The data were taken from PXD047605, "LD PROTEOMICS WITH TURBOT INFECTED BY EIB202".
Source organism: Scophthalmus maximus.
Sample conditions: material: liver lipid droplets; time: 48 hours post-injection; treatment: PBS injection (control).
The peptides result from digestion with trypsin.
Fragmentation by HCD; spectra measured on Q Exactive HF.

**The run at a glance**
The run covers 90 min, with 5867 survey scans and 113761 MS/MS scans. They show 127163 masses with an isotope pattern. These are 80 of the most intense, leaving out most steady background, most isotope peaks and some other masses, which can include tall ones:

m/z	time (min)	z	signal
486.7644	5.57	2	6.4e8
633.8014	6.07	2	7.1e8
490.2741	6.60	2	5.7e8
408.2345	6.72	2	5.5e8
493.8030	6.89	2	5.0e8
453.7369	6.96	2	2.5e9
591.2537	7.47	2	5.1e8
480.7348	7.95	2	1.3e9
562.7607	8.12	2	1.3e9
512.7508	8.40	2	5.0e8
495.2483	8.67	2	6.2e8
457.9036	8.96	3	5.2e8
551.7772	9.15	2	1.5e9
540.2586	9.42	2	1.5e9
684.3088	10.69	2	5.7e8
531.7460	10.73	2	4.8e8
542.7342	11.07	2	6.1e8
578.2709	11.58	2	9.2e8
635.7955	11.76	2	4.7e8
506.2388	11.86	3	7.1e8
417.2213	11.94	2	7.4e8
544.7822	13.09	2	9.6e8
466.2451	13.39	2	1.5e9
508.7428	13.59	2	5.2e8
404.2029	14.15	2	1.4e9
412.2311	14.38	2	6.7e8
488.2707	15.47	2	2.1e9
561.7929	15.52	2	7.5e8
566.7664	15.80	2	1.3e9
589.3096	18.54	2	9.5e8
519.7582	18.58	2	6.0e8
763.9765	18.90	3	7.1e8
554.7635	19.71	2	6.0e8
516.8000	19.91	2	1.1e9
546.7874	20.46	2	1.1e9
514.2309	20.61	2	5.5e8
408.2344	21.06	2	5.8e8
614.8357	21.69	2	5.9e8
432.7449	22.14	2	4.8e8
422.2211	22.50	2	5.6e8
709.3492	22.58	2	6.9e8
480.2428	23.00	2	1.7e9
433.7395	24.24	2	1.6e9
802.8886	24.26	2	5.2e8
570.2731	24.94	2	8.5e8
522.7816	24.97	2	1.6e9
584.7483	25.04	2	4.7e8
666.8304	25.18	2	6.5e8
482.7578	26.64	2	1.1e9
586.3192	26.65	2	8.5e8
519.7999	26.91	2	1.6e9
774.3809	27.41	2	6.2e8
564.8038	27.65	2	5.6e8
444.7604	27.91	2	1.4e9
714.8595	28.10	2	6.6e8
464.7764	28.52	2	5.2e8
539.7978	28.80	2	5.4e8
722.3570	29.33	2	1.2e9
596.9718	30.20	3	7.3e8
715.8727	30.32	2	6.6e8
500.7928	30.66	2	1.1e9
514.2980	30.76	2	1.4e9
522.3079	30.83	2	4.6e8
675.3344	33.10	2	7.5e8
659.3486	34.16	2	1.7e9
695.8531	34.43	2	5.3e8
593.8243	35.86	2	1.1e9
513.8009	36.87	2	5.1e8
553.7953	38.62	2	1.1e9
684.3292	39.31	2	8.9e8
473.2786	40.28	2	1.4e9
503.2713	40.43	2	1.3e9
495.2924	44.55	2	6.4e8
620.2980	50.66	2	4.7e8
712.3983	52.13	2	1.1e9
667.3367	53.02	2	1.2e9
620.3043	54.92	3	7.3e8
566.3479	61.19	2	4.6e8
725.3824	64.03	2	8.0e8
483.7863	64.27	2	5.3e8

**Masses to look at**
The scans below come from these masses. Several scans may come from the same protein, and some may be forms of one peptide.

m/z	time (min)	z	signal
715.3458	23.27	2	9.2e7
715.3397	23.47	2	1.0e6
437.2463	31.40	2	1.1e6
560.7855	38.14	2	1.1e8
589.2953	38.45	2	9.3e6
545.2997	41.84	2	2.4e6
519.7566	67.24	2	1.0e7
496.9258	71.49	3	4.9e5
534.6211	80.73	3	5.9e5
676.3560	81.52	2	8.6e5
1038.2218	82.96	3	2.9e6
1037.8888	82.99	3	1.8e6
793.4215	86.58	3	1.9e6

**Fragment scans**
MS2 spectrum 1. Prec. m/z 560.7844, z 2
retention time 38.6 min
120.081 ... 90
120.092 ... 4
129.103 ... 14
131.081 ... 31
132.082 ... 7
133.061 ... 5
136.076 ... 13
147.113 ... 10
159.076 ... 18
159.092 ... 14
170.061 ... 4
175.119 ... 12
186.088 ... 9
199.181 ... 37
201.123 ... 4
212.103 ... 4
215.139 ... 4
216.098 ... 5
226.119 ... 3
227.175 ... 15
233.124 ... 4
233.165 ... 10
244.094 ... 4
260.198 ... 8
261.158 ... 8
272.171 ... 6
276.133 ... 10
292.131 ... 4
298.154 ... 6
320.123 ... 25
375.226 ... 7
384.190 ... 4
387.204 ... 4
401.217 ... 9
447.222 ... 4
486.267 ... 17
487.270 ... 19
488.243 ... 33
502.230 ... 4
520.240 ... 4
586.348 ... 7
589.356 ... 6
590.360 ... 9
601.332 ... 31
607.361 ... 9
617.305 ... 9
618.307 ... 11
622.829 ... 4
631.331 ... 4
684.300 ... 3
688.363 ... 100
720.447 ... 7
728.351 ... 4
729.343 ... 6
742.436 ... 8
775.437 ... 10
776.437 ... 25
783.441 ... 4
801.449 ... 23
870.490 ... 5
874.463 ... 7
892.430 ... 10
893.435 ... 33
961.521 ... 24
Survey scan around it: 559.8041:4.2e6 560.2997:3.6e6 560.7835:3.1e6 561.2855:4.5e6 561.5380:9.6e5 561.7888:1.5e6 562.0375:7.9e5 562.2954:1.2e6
Fragment assignments: 175.12 is y1+ +R | 401.22 is y3+ +PE | 488.24 is y4+ +S | 601.33 is y5+ +I | 688.36 is y6+ +S | 801.45 is y7+ +L | 320.12 is b3+ +GDF | 520.24 is b5+ +LS | 384.19 is y3-NH3+ | 783.44 is y7-H2O+ | 502.23 is b5-H2O+ | 292.13 is a3+ | 201.12 is int LS | 233.17 is int FL-CO | 261.16 is int FL | 120.08 is imm F
Possible sequences:
  GDFLSISPER (almost certain)
From: Dolichyl-diphosphooligosaccharide--protein glycosyltransferase subunit DAD1 (dad1, A0A2U9BKX5)
Probable second peptide in the scan: SAGQWTIDLK, charge 2, m/z 559.80; its peaks: 147.11 is y1+ | 159.08 is b2+ | 216.10 is b3+ | 260.20 is y2+ | 375.23 is y3+ | 589.36 is y5+ | 775.44 is y6+

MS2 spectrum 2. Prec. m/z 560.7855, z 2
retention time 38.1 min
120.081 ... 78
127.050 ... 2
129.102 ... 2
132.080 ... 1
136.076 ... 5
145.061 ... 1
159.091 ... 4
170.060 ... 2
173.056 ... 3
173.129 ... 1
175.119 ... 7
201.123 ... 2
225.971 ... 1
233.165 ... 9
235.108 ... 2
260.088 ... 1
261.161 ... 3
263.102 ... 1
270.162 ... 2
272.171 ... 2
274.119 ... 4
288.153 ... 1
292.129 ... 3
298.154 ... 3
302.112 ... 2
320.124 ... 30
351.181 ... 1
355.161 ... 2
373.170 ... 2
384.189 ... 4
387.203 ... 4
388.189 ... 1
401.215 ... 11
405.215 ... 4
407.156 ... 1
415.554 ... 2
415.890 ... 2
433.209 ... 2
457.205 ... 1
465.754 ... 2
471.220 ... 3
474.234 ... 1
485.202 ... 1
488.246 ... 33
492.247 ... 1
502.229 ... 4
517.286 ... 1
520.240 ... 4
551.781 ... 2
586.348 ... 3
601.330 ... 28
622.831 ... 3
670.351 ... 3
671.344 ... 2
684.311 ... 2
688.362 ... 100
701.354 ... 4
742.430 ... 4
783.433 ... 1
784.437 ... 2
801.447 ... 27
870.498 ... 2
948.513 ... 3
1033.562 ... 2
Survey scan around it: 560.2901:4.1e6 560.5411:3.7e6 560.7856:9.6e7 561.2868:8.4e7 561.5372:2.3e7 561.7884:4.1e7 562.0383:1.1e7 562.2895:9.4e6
Same precursor as scan 1. Recurring here: scan 1's b3+, b5+, y1+, y3+, y4+, y5+, y6+ and y7+.
Fragment assignments: 175.12 is y1+ +R | 401.22 is y3+ +PE | 488.25 is y4+ +S | 601.33 is y5+ +I | 688.36 is y6+ +S | 801.45 is y7+ +L | 948.51 is y8+ +F | 173.06 is b2+ +GD | 320.12 is b3+ +F | 433.21 is b4+ +L | 520.24 is b5+ +S | 384.19 is y3-NH3+ | 471.22 is y4-NH3+ | 670.35 is y6-H2O+ | 783.43 is y7-H2O+ | 465.75 is y8-H2O++ | 302.11 is b3-H2O+ | 502.23 is b5-H2O+ | 145.06 is a2+ | 292.13 is a3+ | 405.22 is a4+ | 492.25 is a5+ | 551.78 is prec-H2O++ | 173.13 is int LS-CO | 201.12 is int LS | 233.17 is int FL-CO | 235.11 is int DF-CO | 261.16 is int FL | 263.10 is int DF | 288.15 is int SIS | 120.08 is imm F
Possible sequences:
  GDFLSISPER (almost certain)
From: Dolichyl-diphosphooligosaccharide--protein glycosyltransferase subunit DAD1 (dad1, A0A2U9BKX5)
Probable second peptide in the scan: WKPPM(+15.99)IDNPNYQGVWKPR, charge 4, m/z 561.29; its peaks: 272.17 is y2+ | 586.35 is y4+ | 742.43 is y6+ | 870.50 is y7+ | 1033.56 is y8+

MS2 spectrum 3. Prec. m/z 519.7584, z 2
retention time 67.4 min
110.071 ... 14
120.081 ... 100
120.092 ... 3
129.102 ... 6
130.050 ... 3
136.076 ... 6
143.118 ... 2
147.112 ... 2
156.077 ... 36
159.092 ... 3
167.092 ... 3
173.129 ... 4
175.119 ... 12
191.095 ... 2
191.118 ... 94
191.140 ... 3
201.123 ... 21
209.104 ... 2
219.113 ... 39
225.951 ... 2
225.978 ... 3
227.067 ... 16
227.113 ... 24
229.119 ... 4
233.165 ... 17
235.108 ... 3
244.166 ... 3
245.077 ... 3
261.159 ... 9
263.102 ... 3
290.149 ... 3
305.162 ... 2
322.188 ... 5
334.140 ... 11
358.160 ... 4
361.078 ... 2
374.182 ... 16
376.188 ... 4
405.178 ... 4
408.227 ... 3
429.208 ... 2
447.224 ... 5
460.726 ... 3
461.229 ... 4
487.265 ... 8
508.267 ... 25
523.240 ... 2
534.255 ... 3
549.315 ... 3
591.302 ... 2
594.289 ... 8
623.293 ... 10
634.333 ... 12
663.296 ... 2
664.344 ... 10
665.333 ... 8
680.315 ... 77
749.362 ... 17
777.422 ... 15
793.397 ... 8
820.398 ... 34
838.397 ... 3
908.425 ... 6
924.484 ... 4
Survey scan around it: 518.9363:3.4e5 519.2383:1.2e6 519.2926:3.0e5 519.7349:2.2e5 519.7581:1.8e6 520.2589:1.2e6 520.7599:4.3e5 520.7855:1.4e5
Fragment assignments: 156.08 is y1+ +H | 227.11 is y2+ +A | 374.18 is y3+ +F | 487.27 is y4+ +L | 634.33 is y5+ +F | 749.36 is y6+ +D | 820.40 is y7+ +A | 219.11 is b2+ +AF | 290.15 is b3+ +A | 405.18 is b4+ +D | 665.33 is b6+ +FL | 209.10 is y2-H2O+ | 191.12 is a2+ | 233.17 is int FL-CO | 235.11 is int DF-CO | 261.16 is int FL | 263.10 is int DF | 334.14 is int FAD | 376.19 is int DFL | 408.23 is int FLF | 447.22 is int ADFL | 110.07 is imm H | 120.08 is imm F
Possible sequences:
  AFADFLFAH (almost certain)
From: Dolichyl-diphosphooligosaccharide--protein glycosyltransferase subunit DAD1 (dad1, A0A2U9BKX5)

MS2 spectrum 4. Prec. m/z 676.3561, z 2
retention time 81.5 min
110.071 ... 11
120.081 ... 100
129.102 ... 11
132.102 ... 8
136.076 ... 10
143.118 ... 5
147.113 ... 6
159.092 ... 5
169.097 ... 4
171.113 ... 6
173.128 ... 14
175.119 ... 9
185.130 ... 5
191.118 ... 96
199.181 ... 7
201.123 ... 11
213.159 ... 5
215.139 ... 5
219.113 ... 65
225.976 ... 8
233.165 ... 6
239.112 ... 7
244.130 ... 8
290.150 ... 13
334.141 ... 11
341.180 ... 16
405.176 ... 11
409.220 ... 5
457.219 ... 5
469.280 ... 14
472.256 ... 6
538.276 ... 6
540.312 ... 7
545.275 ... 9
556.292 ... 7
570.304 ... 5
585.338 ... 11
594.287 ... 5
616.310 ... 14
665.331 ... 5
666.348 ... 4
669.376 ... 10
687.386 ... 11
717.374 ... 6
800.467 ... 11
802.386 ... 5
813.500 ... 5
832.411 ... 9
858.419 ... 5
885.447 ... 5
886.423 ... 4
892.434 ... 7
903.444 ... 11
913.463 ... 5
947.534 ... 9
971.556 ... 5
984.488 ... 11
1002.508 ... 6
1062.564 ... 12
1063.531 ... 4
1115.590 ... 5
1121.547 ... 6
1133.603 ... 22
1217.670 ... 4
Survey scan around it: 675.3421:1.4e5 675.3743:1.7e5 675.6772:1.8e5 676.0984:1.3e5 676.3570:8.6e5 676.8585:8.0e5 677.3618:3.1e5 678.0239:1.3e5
Against scan 3, this peptide measures about 313.20 Da heavier. Recurring here: scan 3's b2+, b3+, b4+ and b6+. Moved by the same mass: that scan's y1+ to 469.28 (y4+ here), y2+ to 540.31 (y5+ here), y3+ to 687.39 (y6+ here), y4+ to 800.47 (y7+ here), y5+ to 947.53 (y8+ here).
Fragment assignments: 132.10 is y1+ +L | 469.28 is y4+ +HTV | 540.31 is y5+ +A | 687.39 is y6+ +F | 800.47 is y7+ +L | 947.53 is y8+ +F | 1062.56 is y9+ +D | 1133.60 is y10+ +A | 219.11 is b2+ +AF | 290.15 is b3+ +A | 405.18 is b4+ +D | 665.33 is b6+ +FL | 1121.55 is b10+ | 213.16 is y2-H2O+ | 669.38 is y6-H2O+ | 1115.59 is y10-H2O+ | 191.12 is a2+ | 173.13 is int TV-CO | 201.12 is int TV | 239.11 is int HT | 334.14 is int FAD | 409.22 is int AHTV | 457.22 is int FAHT | 110.07 is imm H | 120.08 is imm F
Possible sequences:
  AFADFLFAHTVL (almost certain)
From: Dolichyl-diphosphooligosaccharide--protein glycosyltransferase subunit DAD1 (dad1, A0A2U9BKX5)

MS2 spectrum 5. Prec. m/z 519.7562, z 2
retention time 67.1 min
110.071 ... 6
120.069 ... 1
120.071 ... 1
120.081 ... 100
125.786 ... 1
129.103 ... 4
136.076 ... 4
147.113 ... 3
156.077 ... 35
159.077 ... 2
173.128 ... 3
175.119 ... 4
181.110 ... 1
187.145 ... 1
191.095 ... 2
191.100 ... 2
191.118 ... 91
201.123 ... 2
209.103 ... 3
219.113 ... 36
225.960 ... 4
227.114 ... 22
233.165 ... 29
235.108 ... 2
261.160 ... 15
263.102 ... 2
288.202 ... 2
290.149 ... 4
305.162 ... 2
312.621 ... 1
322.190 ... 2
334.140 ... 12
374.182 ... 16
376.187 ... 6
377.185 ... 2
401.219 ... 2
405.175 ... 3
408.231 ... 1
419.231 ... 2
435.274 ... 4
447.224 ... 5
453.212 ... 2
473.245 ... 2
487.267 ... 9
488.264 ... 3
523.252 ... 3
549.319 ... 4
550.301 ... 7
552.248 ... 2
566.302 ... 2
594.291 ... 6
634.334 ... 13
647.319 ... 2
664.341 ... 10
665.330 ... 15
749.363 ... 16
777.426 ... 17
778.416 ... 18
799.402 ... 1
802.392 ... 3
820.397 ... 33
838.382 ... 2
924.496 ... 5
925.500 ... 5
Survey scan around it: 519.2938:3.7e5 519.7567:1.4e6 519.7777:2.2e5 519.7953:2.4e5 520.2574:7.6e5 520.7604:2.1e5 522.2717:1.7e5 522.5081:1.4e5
Same precursor as scan 3 and at about the same time. Shared peaks include scan 3's b6+, y1+, y2+, y3+, y4+, y5+, y6+ and y7+.
Fragment assignments: 156.08 is y1+ +H | 227.11 is y2+ +A | 374.18 is y3+ +F | 487.27 is y4+ +L | 634.33 is y5+ +F | 749.36 is y6+ +D | 820.40 is y7+ +A | 219.11 is b2+ +AF | 290.15 is b3+ +A | 405.18 is b4+ +D | 552.25 is b5+ +F | 665.33 is b6+ +L | 209.10 is y2-H2O+ | 802.39 is y7-H2O+ | 647.32 is b6-H2O+ | 191.12 is a2+ | 377.19 is a4+ | 233.17 is int FL-CO | 235.11 is int DF-CO | 261.16 is int FL | 263.10 is int DF | 334.14 is int FAD | 376.19 is int DFL | 408.23 is int FLF | 447.22 is int ADFL | 523.25 is int DFLF | 110.07 is imm H | 120.08 is imm F
Possible sequences:
  AFADFLFAH (almost certain)
From: Dolichyl-diphosphooligosaccharide--protein glycosyltransferase subunit DAD1 (dad1, A0A2U9BKX5)

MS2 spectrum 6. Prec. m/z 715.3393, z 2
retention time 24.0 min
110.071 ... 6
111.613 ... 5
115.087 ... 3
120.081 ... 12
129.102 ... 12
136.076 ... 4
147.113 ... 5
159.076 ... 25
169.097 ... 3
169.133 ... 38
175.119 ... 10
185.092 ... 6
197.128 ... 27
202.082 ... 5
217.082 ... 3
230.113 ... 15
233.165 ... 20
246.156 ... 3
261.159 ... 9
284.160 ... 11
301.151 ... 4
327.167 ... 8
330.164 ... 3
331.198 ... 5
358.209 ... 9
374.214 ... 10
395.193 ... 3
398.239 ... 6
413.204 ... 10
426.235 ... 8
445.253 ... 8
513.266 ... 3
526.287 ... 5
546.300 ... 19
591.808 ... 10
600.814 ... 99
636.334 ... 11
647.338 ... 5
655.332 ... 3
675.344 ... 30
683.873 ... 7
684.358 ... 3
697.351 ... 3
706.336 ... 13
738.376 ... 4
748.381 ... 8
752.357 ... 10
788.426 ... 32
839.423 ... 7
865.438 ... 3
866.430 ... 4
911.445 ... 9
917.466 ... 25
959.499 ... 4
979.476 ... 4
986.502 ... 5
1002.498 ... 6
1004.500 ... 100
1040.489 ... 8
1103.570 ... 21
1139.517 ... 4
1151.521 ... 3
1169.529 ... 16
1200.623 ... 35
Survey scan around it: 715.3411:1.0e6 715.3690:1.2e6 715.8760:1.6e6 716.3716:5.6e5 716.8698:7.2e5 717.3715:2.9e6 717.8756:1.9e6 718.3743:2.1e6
Fragment assignments: 147.11 is y1+ +K | 358.21 is y3+ +PN | 647.34 is y6+ +STT | 748.38 is y7+ +T | 911.45 is y8+ +Y | 1040.49 is y9+ +E | 261.16 is b2+ +FL | 1169.53 is b10+ | 129.10 is y1-H2O+ | 1151.52 is b10-H2O+ | 233.17 is a2+ | 706.34 is prec-H2O++ | 120.08 is imm F | 136.08 is imm Y
Possible sequences:
  FLEEYTSTTPNK (highly likely)
From: Dolichyl-diphosphooligosaccharide--protein glycosyltransferase subunit DAD1 (dad1, A0A2U9BKX5)
Probable second peptide in the scan: TGAPVSELETAGAAR, charge 2, m/z 715.37; its peaks: 159.08 is b2+ | 175.12 is y1+ | 230.11 is b3+ | 246.16 is y2+ | 327.17 is b4+ | 374.21 is y4+ | 426.24 is b5+ | 445.25 is y5+ | 513.27 is b6+ | 546.30 is y6+ | 675.34 is y7+ | 788.43 is y8+ | 917.47 is y9+ | 1004.50 is y10+ | 1103.57 is y11+ | 1200.62 is y12+

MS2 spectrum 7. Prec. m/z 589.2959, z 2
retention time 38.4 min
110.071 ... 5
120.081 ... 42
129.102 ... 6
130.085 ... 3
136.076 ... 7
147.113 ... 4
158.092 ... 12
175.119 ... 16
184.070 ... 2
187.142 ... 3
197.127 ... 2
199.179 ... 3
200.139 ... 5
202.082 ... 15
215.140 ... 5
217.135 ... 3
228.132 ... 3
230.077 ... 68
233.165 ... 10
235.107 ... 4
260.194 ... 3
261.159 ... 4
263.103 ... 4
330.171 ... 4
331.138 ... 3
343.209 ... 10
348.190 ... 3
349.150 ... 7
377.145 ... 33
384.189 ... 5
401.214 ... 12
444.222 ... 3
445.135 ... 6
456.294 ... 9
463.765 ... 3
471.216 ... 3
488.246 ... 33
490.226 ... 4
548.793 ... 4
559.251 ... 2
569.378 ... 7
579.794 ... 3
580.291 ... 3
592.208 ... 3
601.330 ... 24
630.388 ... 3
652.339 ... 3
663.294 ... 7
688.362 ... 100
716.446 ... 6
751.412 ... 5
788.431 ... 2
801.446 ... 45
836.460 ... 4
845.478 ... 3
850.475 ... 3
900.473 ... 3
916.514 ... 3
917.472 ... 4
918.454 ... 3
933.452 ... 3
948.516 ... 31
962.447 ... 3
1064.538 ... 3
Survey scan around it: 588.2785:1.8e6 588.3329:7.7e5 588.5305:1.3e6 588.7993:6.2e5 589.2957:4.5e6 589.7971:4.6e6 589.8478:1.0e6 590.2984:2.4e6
Against scan 2, the neutral mass is about 57.02 Da heavier. The peaks in common include that scan's y1+, y3+, y4+, y5+, y6+, y7+ and y8+. Moved by the same mass: that scan's b2+ to 230.08, b3+ to 377.15, b4+ to 490.23.
Fragment assignments: 175.12 is y1+ +R | 401.21 is y3+ +PE | 488.25 is y4+ +S | 601.33 is y5+ +I | 688.36 is y6+ +S | 801.45 is y7+ +L | 948.52 is y8+ +F | 230.08 is b2+ +(+57.02)-GD | 377.15 is b3+ +F | 490.23 is b4+ +L | 158.09 is y1-NH3+ | 384.19 is y3-NH3+ | 471.22 is y4-NH3+ | 559.25 is b5-H2O+ | 202.08 is a2+ | 349.15 is a3+ | 580.29 is prec-H2O++ | 233.17 is int FL-CO | 235.11 is int DF-CO | 261.16 is int FL | 263.10 is int DF | 348.19 is int FLS | 120.08 is imm F
Possible sequences:
  (+57.02)-GDFLSISPER (more likely than not)
From: Dolichyl-diphosphooligosaccharide--protein glycosyltransferase subunit DAD1 (dad1, A0A2U9BKX5), if the peptide is right

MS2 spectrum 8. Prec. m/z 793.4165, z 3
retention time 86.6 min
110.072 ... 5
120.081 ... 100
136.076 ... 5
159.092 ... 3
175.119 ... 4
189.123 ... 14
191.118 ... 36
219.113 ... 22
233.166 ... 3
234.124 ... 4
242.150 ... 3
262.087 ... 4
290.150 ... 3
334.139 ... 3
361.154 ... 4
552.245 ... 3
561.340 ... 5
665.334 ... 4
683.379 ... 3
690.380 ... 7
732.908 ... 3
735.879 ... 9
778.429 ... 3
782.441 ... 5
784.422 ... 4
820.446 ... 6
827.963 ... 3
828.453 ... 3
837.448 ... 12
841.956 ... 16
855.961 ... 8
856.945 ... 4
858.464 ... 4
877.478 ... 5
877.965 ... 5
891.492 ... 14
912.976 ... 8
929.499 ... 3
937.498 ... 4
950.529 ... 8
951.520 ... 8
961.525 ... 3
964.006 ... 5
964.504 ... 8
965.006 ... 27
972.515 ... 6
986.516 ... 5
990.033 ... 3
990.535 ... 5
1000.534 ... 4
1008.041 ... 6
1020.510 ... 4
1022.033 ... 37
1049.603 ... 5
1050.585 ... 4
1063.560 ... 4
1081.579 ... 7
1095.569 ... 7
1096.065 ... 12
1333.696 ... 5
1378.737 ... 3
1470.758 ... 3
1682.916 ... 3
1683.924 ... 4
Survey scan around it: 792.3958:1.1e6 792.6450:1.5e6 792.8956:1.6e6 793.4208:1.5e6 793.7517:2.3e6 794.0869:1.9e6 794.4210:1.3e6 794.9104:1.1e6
Compared with scan 4, this peptide measures about 1026.53 Da heavier. Recurring here: scan 4's b2+, b3+ and b6+.
Fragment assignments: 189.12 is y2+ +IG | 219.11 is b2+ +AF | 290.15 is b3+ +A | 552.25 is b5+ +DF | 665.33 is b6+ +L | 1020.51 is b9+ +FAH | 1333.70 is b12+ +TVL | 1470.76 is b13+ +H | 735.88 is b13++ | 1682.92 is b15+ +LV | 841.96 is b15++ | 891.49 is b16++ +V | 965.01 is b17++ +M(+15.99) | 1022.03 is b18++ +N | 1095.57 is b19++ +F | 191.12 is a2+ | 262.09 is int M(+15.99)N | 334.14 is int FAD | 361.15 is int VM(+15.99)N | 110.07 is imm H | 120.08 is imm F | 1096.07 is b19++ iso1 | 1683.92 is b15+ iso1
Possible sequences:
  AFADFLFAHTVLHLVVM(+15.99)NFIG (almost certain)
From: Dolichyl-diphosphooligosaccharide--protein glycosyltransferase subunit DAD1 (dad1, A0A2U9BKX5)
Probable second peptide in the scan: QILNTVSNDAEDQTAADLAM(+15.99)VLFETATLR, charge 4, m/z 792.39; its peaks: 175.12 is y1+ | 242.15 is b2+ | 561.34 is y5+ | 690.38 is y6+ | 837.45 is y7+ | 950.53 is y8+ | 1049.60 is y9+

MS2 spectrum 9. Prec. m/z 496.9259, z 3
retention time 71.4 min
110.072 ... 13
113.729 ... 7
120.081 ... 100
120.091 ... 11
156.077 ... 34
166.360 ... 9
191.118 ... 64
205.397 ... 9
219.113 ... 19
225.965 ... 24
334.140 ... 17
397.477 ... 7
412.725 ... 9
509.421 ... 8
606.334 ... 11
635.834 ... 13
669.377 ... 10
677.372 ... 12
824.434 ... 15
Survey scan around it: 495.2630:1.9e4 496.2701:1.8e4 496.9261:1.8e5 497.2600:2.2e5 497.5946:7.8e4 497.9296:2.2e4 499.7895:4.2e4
Compared with scan 4, this peptide measures about 137.06 Da heavier. The peaks in common include scan 4's b2+. Moved by the same mass: scan 4's y4+ to 606.33 (y5+ here), y5+ to 677.37 (y6+ here), y6+ to 824.43 (y7+ here).
Fragment assignments: 156.08 is y1+ +H | 606.33 is y5+ | 677.37 is y6+ +A | 824.43 is y7+ +F | 412.73 is y7++ | 635.83 is y11++ | 219.11 is b2+ +AF | 191.12 is a2+ | 334.14 is int FAD | 110.07 is imm H | 120.08 is imm F
Possible sequences:
  AFADFLFAHTVLH (highly likely)
From: Dolichyl-diphosphooligosaccharide--protein glycosyltransferase subunit DAD1 (dad1, A0A2U9BKX5)

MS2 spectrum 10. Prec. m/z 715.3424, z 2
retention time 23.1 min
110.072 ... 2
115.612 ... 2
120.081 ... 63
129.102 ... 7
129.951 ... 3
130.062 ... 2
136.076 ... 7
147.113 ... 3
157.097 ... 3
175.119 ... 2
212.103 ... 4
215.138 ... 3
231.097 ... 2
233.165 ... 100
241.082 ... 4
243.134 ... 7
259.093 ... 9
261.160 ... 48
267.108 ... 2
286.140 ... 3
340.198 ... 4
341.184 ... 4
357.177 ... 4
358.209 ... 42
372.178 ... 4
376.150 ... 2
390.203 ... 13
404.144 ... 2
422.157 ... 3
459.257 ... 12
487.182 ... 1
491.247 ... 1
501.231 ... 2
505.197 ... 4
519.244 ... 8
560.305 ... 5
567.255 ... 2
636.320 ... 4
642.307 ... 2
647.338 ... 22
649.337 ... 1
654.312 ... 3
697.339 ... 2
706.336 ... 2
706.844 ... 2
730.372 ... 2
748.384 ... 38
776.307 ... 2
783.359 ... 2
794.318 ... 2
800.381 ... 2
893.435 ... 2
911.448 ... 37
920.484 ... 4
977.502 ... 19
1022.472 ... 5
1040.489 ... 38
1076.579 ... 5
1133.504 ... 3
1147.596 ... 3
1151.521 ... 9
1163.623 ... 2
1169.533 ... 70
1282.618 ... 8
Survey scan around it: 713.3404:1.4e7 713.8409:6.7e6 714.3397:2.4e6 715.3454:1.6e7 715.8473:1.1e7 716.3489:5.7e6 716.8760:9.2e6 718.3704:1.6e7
Same precursor as scan 6. Shared peaks include scan 6's b2+, b10+, y1+, y3+, y6+, y7+, y8+ and y9+.
Fragment assignments: 147.11 is y1+ +K | 358.21 is y3+ +PN | 459.26 is y4+ +T | 560.31 is y5+ +T | 647.34 is y6+ +S | 748.38 is y7+ +T | 911.45 is y8+ +Y | 1040.49 is y9+ +E | 1282.62 is y11+ +LE | 261.16 is b2+ +FL | 390.20 is b3+ +E | 519.24 is b4+ +E | 783.36 is b6+ +YT | 1169.53 is b10+ | 129.10 is y1-H2O+ | 340.20 is y3-H2O+ | 341.18 is y3-NH3+ | 730.37 is y7-H2O+ | 893.44 is y8-H2O+ | 1022.47 is y9-H2O+ | 501.23 is b4-H2O+ | 1151.52 is b10-H2O+ | 233.17 is a2+ | 491.25 is a4+ | 706.34 is prec-H2O++ | 212.10 is int PN | 215.14 is int LE-CO | 231.10 is int EE-CO | 241.08 is int EE-H2O | 243.13 is int LE | 259.09 is int EE | 372.18 is int LEE | 404.14 is int EEY-H2O | 422.16 is int EEY | 120.08 is imm F | 136.08 is imm Y | 706.84 is prec-H2O++ iso1
Possible sequences:
  FLEEYTSTTPNK (highly likely)
From: Dolichyl-diphosphooligosaccharide--protein glycosyltransferase subunit DAD1 (dad1, A0A2U9BKX5)

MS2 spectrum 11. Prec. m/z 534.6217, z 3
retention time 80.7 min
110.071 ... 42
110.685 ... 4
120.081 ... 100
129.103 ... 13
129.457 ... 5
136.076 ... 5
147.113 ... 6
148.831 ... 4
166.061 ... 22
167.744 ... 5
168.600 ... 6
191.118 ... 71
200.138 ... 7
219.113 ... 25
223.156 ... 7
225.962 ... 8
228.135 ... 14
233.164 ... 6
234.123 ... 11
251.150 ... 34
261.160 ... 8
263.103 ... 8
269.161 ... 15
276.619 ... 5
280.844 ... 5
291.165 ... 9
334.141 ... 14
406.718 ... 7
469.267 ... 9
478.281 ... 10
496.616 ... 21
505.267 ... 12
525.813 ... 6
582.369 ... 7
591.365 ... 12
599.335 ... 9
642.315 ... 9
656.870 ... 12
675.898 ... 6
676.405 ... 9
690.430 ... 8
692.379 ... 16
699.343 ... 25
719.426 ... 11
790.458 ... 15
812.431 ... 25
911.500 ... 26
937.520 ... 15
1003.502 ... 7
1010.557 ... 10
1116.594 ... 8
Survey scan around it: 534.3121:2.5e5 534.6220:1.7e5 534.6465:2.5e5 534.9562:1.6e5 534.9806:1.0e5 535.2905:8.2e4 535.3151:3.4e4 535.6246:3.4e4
Relative to scan 9, this peptide measures about 113.09 Da heavier. Recurring here: that scan's b2+. Moved by the same mass, divided by the ion's charge: scan 9's y1+ to 269.16 (y2+ here), y5+ to 719.43 (y6+ here), y6+ to 790.46 (y7+ here), y7+ to 937.52 (y8+ here), y7++ to 469.27 (y8++ here).
Fragment assignments: 269.16 is y2+ +HL | 582.37 is y5+ +TVL | 719.43 is y6+ +H | 790.46 is y7+ +A | 937.52 is y8+ +F | 469.27 is y8++ | 525.81 is y9++ +L | 599.34 is y10++ +F | 692.38 is y12++ +AD | 219.11 is b2+ +AF | 251.15 is y2-H2O+ | 191.12 is a2+ | 233.16 is int FL-CO | 261.16 is int FL | 263.10 is int DF | 334.14 is int FAD | 110.07 is imm H | 120.08 is imm F
Possible sequences:
  AFADFLFAHTVLHL (almost certain)
From: Dolichyl-diphosphooligosaccharide--protein glycosyltransferase subunit DAD1 (dad1, A0A2U9BKX5)

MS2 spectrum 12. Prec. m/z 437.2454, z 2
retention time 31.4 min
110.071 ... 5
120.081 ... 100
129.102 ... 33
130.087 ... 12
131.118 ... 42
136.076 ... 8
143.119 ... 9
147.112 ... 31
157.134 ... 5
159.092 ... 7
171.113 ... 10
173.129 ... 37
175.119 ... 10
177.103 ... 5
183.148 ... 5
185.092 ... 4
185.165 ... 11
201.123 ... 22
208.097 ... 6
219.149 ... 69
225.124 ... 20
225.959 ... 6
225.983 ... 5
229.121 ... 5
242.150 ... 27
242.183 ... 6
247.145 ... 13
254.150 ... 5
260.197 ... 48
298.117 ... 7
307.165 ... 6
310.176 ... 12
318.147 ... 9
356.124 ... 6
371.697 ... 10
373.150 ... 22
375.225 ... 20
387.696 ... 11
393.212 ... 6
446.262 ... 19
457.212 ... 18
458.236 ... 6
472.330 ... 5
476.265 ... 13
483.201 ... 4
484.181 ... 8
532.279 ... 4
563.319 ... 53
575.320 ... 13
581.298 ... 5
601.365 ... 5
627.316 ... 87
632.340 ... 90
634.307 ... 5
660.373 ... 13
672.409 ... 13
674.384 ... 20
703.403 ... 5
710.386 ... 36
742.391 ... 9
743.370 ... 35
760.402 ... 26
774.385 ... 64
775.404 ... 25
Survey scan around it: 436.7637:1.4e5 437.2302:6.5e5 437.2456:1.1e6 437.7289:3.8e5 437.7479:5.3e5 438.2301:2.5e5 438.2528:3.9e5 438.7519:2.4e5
Fragment assignments: 147.11 is y1+ +K | 260.20 is y2+ +L | 375.23 is y3+ +D | 446.26 is y4+ +A | 632.34 is y5+ +W | 760.40 is y6+ +Q | 242.15 is b2+ +IQ | 129.10 is y1-H2O+ | 130.09 is y1-NH3+ | 742.39 is y6-H2O+ | 743.37 is y6-NH3+ | 371.70 is y6-H2O++ | 225.12 is b2-NH3+ | 373.15 is int WAD | 159.09 is imm W
Possible sequences:
  IQWADLK (almost certain)
From: Putative major facilitator superfamily domain-containing protein 8 (mfsd8, A0A2U9B165)

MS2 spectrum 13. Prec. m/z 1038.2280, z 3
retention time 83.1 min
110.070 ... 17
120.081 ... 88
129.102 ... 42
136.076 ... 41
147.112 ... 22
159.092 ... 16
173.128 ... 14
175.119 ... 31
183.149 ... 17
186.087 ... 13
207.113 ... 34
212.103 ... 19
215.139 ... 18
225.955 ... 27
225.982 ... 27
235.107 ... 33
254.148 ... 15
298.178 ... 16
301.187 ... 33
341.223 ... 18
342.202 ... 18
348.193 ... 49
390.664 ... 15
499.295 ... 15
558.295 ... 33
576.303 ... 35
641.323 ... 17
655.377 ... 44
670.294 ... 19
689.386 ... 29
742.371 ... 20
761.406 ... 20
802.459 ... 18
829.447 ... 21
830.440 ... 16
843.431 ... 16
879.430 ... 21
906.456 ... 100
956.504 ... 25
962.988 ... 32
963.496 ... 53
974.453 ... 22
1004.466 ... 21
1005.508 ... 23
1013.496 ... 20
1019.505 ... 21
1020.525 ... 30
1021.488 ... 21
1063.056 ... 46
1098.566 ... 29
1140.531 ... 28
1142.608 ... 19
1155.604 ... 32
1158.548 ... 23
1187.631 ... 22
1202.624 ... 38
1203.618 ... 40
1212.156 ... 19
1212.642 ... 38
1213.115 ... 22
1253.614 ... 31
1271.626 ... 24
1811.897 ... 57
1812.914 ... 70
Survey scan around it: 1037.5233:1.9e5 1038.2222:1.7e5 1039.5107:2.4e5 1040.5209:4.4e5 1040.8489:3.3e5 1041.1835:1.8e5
Fragment assignments: 147.11 is y1+ +K | 301.19 is y3+ +PG | 655.38 is y6+ +PEK | 956.50 is y9+ +TEA | 1142.61 is y11+ +SV | 1811.90 is y17+ | 906.46 is y17++ | 962.99 is y18++ +I | 1063.06 is y20++ +TV | 1098.57 is y21++ +A | 1155.60 is y22++ +N | 235.11 is b2+ +SF | 348.19 is b3+ +L | 576.30 is b5+ +LD | 689.39 is b6+ +L | 802.46 is b7+ +L | 129.10 is y1-H2O+ | 1203.62 is y23-NH3++ | 558.30 is b5-H2O+ | 207.11 is a2+ | 186.09 is int NA | 298.18 is int IPS | 342.20 is int LLD | 120.08 is imm F | 963.50 is y18++ iso1 | 1812.91 is y17+ iso1
Possible sequences:
  SFLLDLLNATVIPSEVQESVTEAPEKPGK at M+1 (almost certain)
From: RNA helicase (LOC118282889, A0A8D3D270)

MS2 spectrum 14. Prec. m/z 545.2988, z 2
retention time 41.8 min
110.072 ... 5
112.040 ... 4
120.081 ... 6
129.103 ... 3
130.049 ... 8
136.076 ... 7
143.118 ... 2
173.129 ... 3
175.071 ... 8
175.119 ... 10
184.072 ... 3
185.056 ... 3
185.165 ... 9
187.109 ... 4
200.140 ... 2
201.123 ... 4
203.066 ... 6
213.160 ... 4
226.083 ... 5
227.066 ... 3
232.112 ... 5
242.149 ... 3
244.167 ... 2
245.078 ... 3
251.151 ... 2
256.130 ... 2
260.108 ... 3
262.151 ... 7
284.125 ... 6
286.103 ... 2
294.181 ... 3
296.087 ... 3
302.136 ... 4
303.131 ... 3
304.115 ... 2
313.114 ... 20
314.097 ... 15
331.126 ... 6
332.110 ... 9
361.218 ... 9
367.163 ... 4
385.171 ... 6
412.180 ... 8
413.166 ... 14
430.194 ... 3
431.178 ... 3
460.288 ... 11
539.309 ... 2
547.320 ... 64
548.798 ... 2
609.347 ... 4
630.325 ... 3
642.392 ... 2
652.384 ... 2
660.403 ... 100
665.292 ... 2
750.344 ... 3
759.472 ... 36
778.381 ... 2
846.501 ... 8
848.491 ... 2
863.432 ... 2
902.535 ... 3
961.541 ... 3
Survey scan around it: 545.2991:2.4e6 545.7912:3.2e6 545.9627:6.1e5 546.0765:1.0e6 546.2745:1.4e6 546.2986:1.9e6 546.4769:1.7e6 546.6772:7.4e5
Fragment assignments: 175.12 is y1+ +R | 262.15 is y2+ +S | 361.22 is y3+ +V | 460.29 is y4+ +V | 547.32 is y5+ +S | 660.40 is y6+ +I | 759.47 is y7+ +V | 846.50 is y8+ +S | 130.05 is b1+ +(+42.01)-S | 331.13 is b3+ +NS | 430.19 is b4+ +V | 642.39 is y6-H2O+ | 226.08 is b2-H2O+ | 227.07 is b2-NH3+ | 313.11 is b3-H2O+ | 314.10 is b3-NH3+ | 412.18 is b4-H2O+ | 413.17 is b4-NH3+ | 303.13 is a3+ | 173.13 is int IS-CO | 185.17 is int VI-CO | 187.11 is int SV | 201.12 is int IS | 213.16 is int VI
Possible sequences:
  (+42.01)-SNSVISVVSR (almost certain)
From: Dolichyl-diphosphooligosaccharide--protein glycosyltransferase subunit DAD1 (dad1, A0A2U9BKX5)

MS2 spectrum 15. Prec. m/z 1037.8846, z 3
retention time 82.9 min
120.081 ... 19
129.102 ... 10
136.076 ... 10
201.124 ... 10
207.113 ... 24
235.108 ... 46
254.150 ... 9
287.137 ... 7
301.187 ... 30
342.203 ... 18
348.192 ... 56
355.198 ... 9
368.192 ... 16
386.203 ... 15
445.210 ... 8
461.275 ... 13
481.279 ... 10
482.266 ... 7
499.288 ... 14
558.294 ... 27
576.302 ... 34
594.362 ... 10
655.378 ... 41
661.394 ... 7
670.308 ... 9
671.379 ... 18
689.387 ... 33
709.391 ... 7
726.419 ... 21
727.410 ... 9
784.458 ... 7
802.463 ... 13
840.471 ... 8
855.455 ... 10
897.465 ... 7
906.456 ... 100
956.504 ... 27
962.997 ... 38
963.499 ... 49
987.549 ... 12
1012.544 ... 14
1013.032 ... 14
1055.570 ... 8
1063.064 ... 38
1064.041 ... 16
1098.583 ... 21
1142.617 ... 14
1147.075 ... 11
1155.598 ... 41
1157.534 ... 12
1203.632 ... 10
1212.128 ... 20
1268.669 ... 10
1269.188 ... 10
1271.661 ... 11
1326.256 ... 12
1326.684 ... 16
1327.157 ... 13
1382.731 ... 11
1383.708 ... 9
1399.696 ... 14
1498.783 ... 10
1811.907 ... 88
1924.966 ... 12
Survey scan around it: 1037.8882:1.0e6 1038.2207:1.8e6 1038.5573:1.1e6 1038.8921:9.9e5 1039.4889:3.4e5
Fragment assignments: 301.19 is y3+ +PGK | 655.38 is y6+ +PEK | 726.42 is y7+ +A | 855.46 is y8+ +E | 956.50 is y9+ +T | 1055.57 is y10+ +V | 1142.62 is y11+ +S | 1271.66 is y12+ +E | 1399.70 is y13+ +Q | 1498.78 is y14+ +V | 1811.91 is y17+ +PSE | 906.46 is y17++ | 1924.97 is y18+ +I | 963.00 is y18++ | 1012.54 is y19++ +V | 1063.06 is y20++ +T | 1098.58 is y21++ +A | 1155.60 is y22++ +N | 1212.13 is y23++ +L | 1268.67 is y24++ +L | 1382.73 is y26++ +LD | 235.11 is b2+ +SF | 348.19 is b3+ +L | 461.28 is b4+ +L | 576.30 is b5+ +D | 689.39 is b6+ +L | 802.46 is b7+ +L | 987.55 is b9+ +NA | 129.10 is y1-H2O+ | 709.39 is y7-NH3+ | 355.20 is y7-NH3++ | 897.47 is y17-H2O++ | 1147.08 is y22-NH3++ | 1203.63 is y23-NH3++ | 558.29 is b5-H2O+ | 671.38 is b6-H2O+ | 784.46 is b7-H2O+ | 207.11 is a2+ | 661.39 is a6+ | 201.12 is int TV | 287.14 is int NAT | 342.20 is int LLD | 386.20 is int NATV | 670.31 is int PSEVQE | 120.08 is imm F | 963.50 is y18++ iso1
Possible sequences:
  SFLLDLLNATVIPSEVQESVTEAPEKPGK (almost certain)
From: RNA helicase (LOC118282889, A0A8D3D270)

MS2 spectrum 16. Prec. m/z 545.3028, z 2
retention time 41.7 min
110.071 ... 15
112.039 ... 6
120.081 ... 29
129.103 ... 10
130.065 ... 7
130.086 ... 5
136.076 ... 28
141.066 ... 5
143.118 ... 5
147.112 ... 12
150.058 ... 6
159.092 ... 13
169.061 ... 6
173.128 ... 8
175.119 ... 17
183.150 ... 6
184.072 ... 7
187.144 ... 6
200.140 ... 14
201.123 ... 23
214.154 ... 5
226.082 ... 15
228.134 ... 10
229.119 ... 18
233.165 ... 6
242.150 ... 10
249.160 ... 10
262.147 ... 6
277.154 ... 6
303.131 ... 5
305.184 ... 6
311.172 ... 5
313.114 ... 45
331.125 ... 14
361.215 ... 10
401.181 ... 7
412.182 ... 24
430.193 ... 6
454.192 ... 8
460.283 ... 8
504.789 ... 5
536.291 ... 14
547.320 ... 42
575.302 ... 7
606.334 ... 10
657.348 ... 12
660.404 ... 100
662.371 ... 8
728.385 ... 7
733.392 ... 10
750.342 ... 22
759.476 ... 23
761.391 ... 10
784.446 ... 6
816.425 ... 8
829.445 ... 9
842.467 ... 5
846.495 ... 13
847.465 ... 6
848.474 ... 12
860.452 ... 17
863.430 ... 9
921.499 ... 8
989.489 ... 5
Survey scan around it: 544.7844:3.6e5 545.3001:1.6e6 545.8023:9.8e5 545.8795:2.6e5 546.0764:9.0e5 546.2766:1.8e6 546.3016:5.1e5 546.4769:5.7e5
The same precursor as scan 14 and at about the same time. Recurring here: scan 14's y1+, y2+, y3+, y4+, y5+, y6+, y7+ and y8+.
Fragment assignments: 175.12 is y1+ +R | 262.15 is y2+ +S | 361.22 is y3+ +V | 460.28 is y4+ +V | 547.32 is y5+ +S | 660.40 is y6+ +I | 759.48 is y7+ +V | 846.50 is y8+ +S | 331.13 is b3+ +(+42.01)-SNS | 430.19 is b4+ +V | 226.08 is b2-H2O+ | 313.11 is b3-H2O+ | 412.18 is b4-H2O+ | 303.13 is a3+ | 536.29 is prec-H2O++ | 173.13 is int IS-CO | 201.12 is int IS
Possible sequences:
  (+42.01)-SNSVISVVSR (highly likely)
From: Dolichyl-diphosphooligosaccharide--protein glycosyltransferase subunit DAD1 (dad1, A0A2U9BKX5)

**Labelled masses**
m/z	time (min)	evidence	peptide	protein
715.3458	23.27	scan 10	FLEEYTSTTPNK	dad1
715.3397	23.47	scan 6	FLEEYTSTTPNK	dad1
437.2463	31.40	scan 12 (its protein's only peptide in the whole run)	IQWADLK	mfsd8 (rests on one peptide)
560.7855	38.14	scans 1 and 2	GDFLSISPER	dad1
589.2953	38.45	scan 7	(+57.02)-GDFLSISPER (uncertain)	dad1, if the peptide is right
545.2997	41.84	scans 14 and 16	(+42.01)-SNSVISVVSR	dad1
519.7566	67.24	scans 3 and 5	AFADFLFAH	dad1
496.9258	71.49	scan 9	AFADFLFAHTVLH	dad1
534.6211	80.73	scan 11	AFADFLFAHTVLHL	dad1
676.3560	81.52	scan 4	AFADFLFAHTVL	dad1
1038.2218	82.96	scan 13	SFLLDLLNATVIPSEVQESVTEAPEKPGK at M+1	RNA helicase (A0A8D3D270)
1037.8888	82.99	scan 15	SFLLDLLNATVIPSEVQESVTEAPEKPGK	RNA helicase (A0A8D3D270)
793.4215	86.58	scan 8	AFADFLFAHTVLHLVVM(+15.99)NFIG	dad1

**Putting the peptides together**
- Scans 1, 2, 3, 4, 5, 6, 8, 9, 10, 11, 14 and 16: 8 peptides of Dolichyl-diphosphooligosaccharide--protein glycosyltransferase subunit DAD1 (dad1, A0A2U9BKX5). These scans cover residues 2-23 and 83-113 of its 113 residues. Scan 7 may belong here too.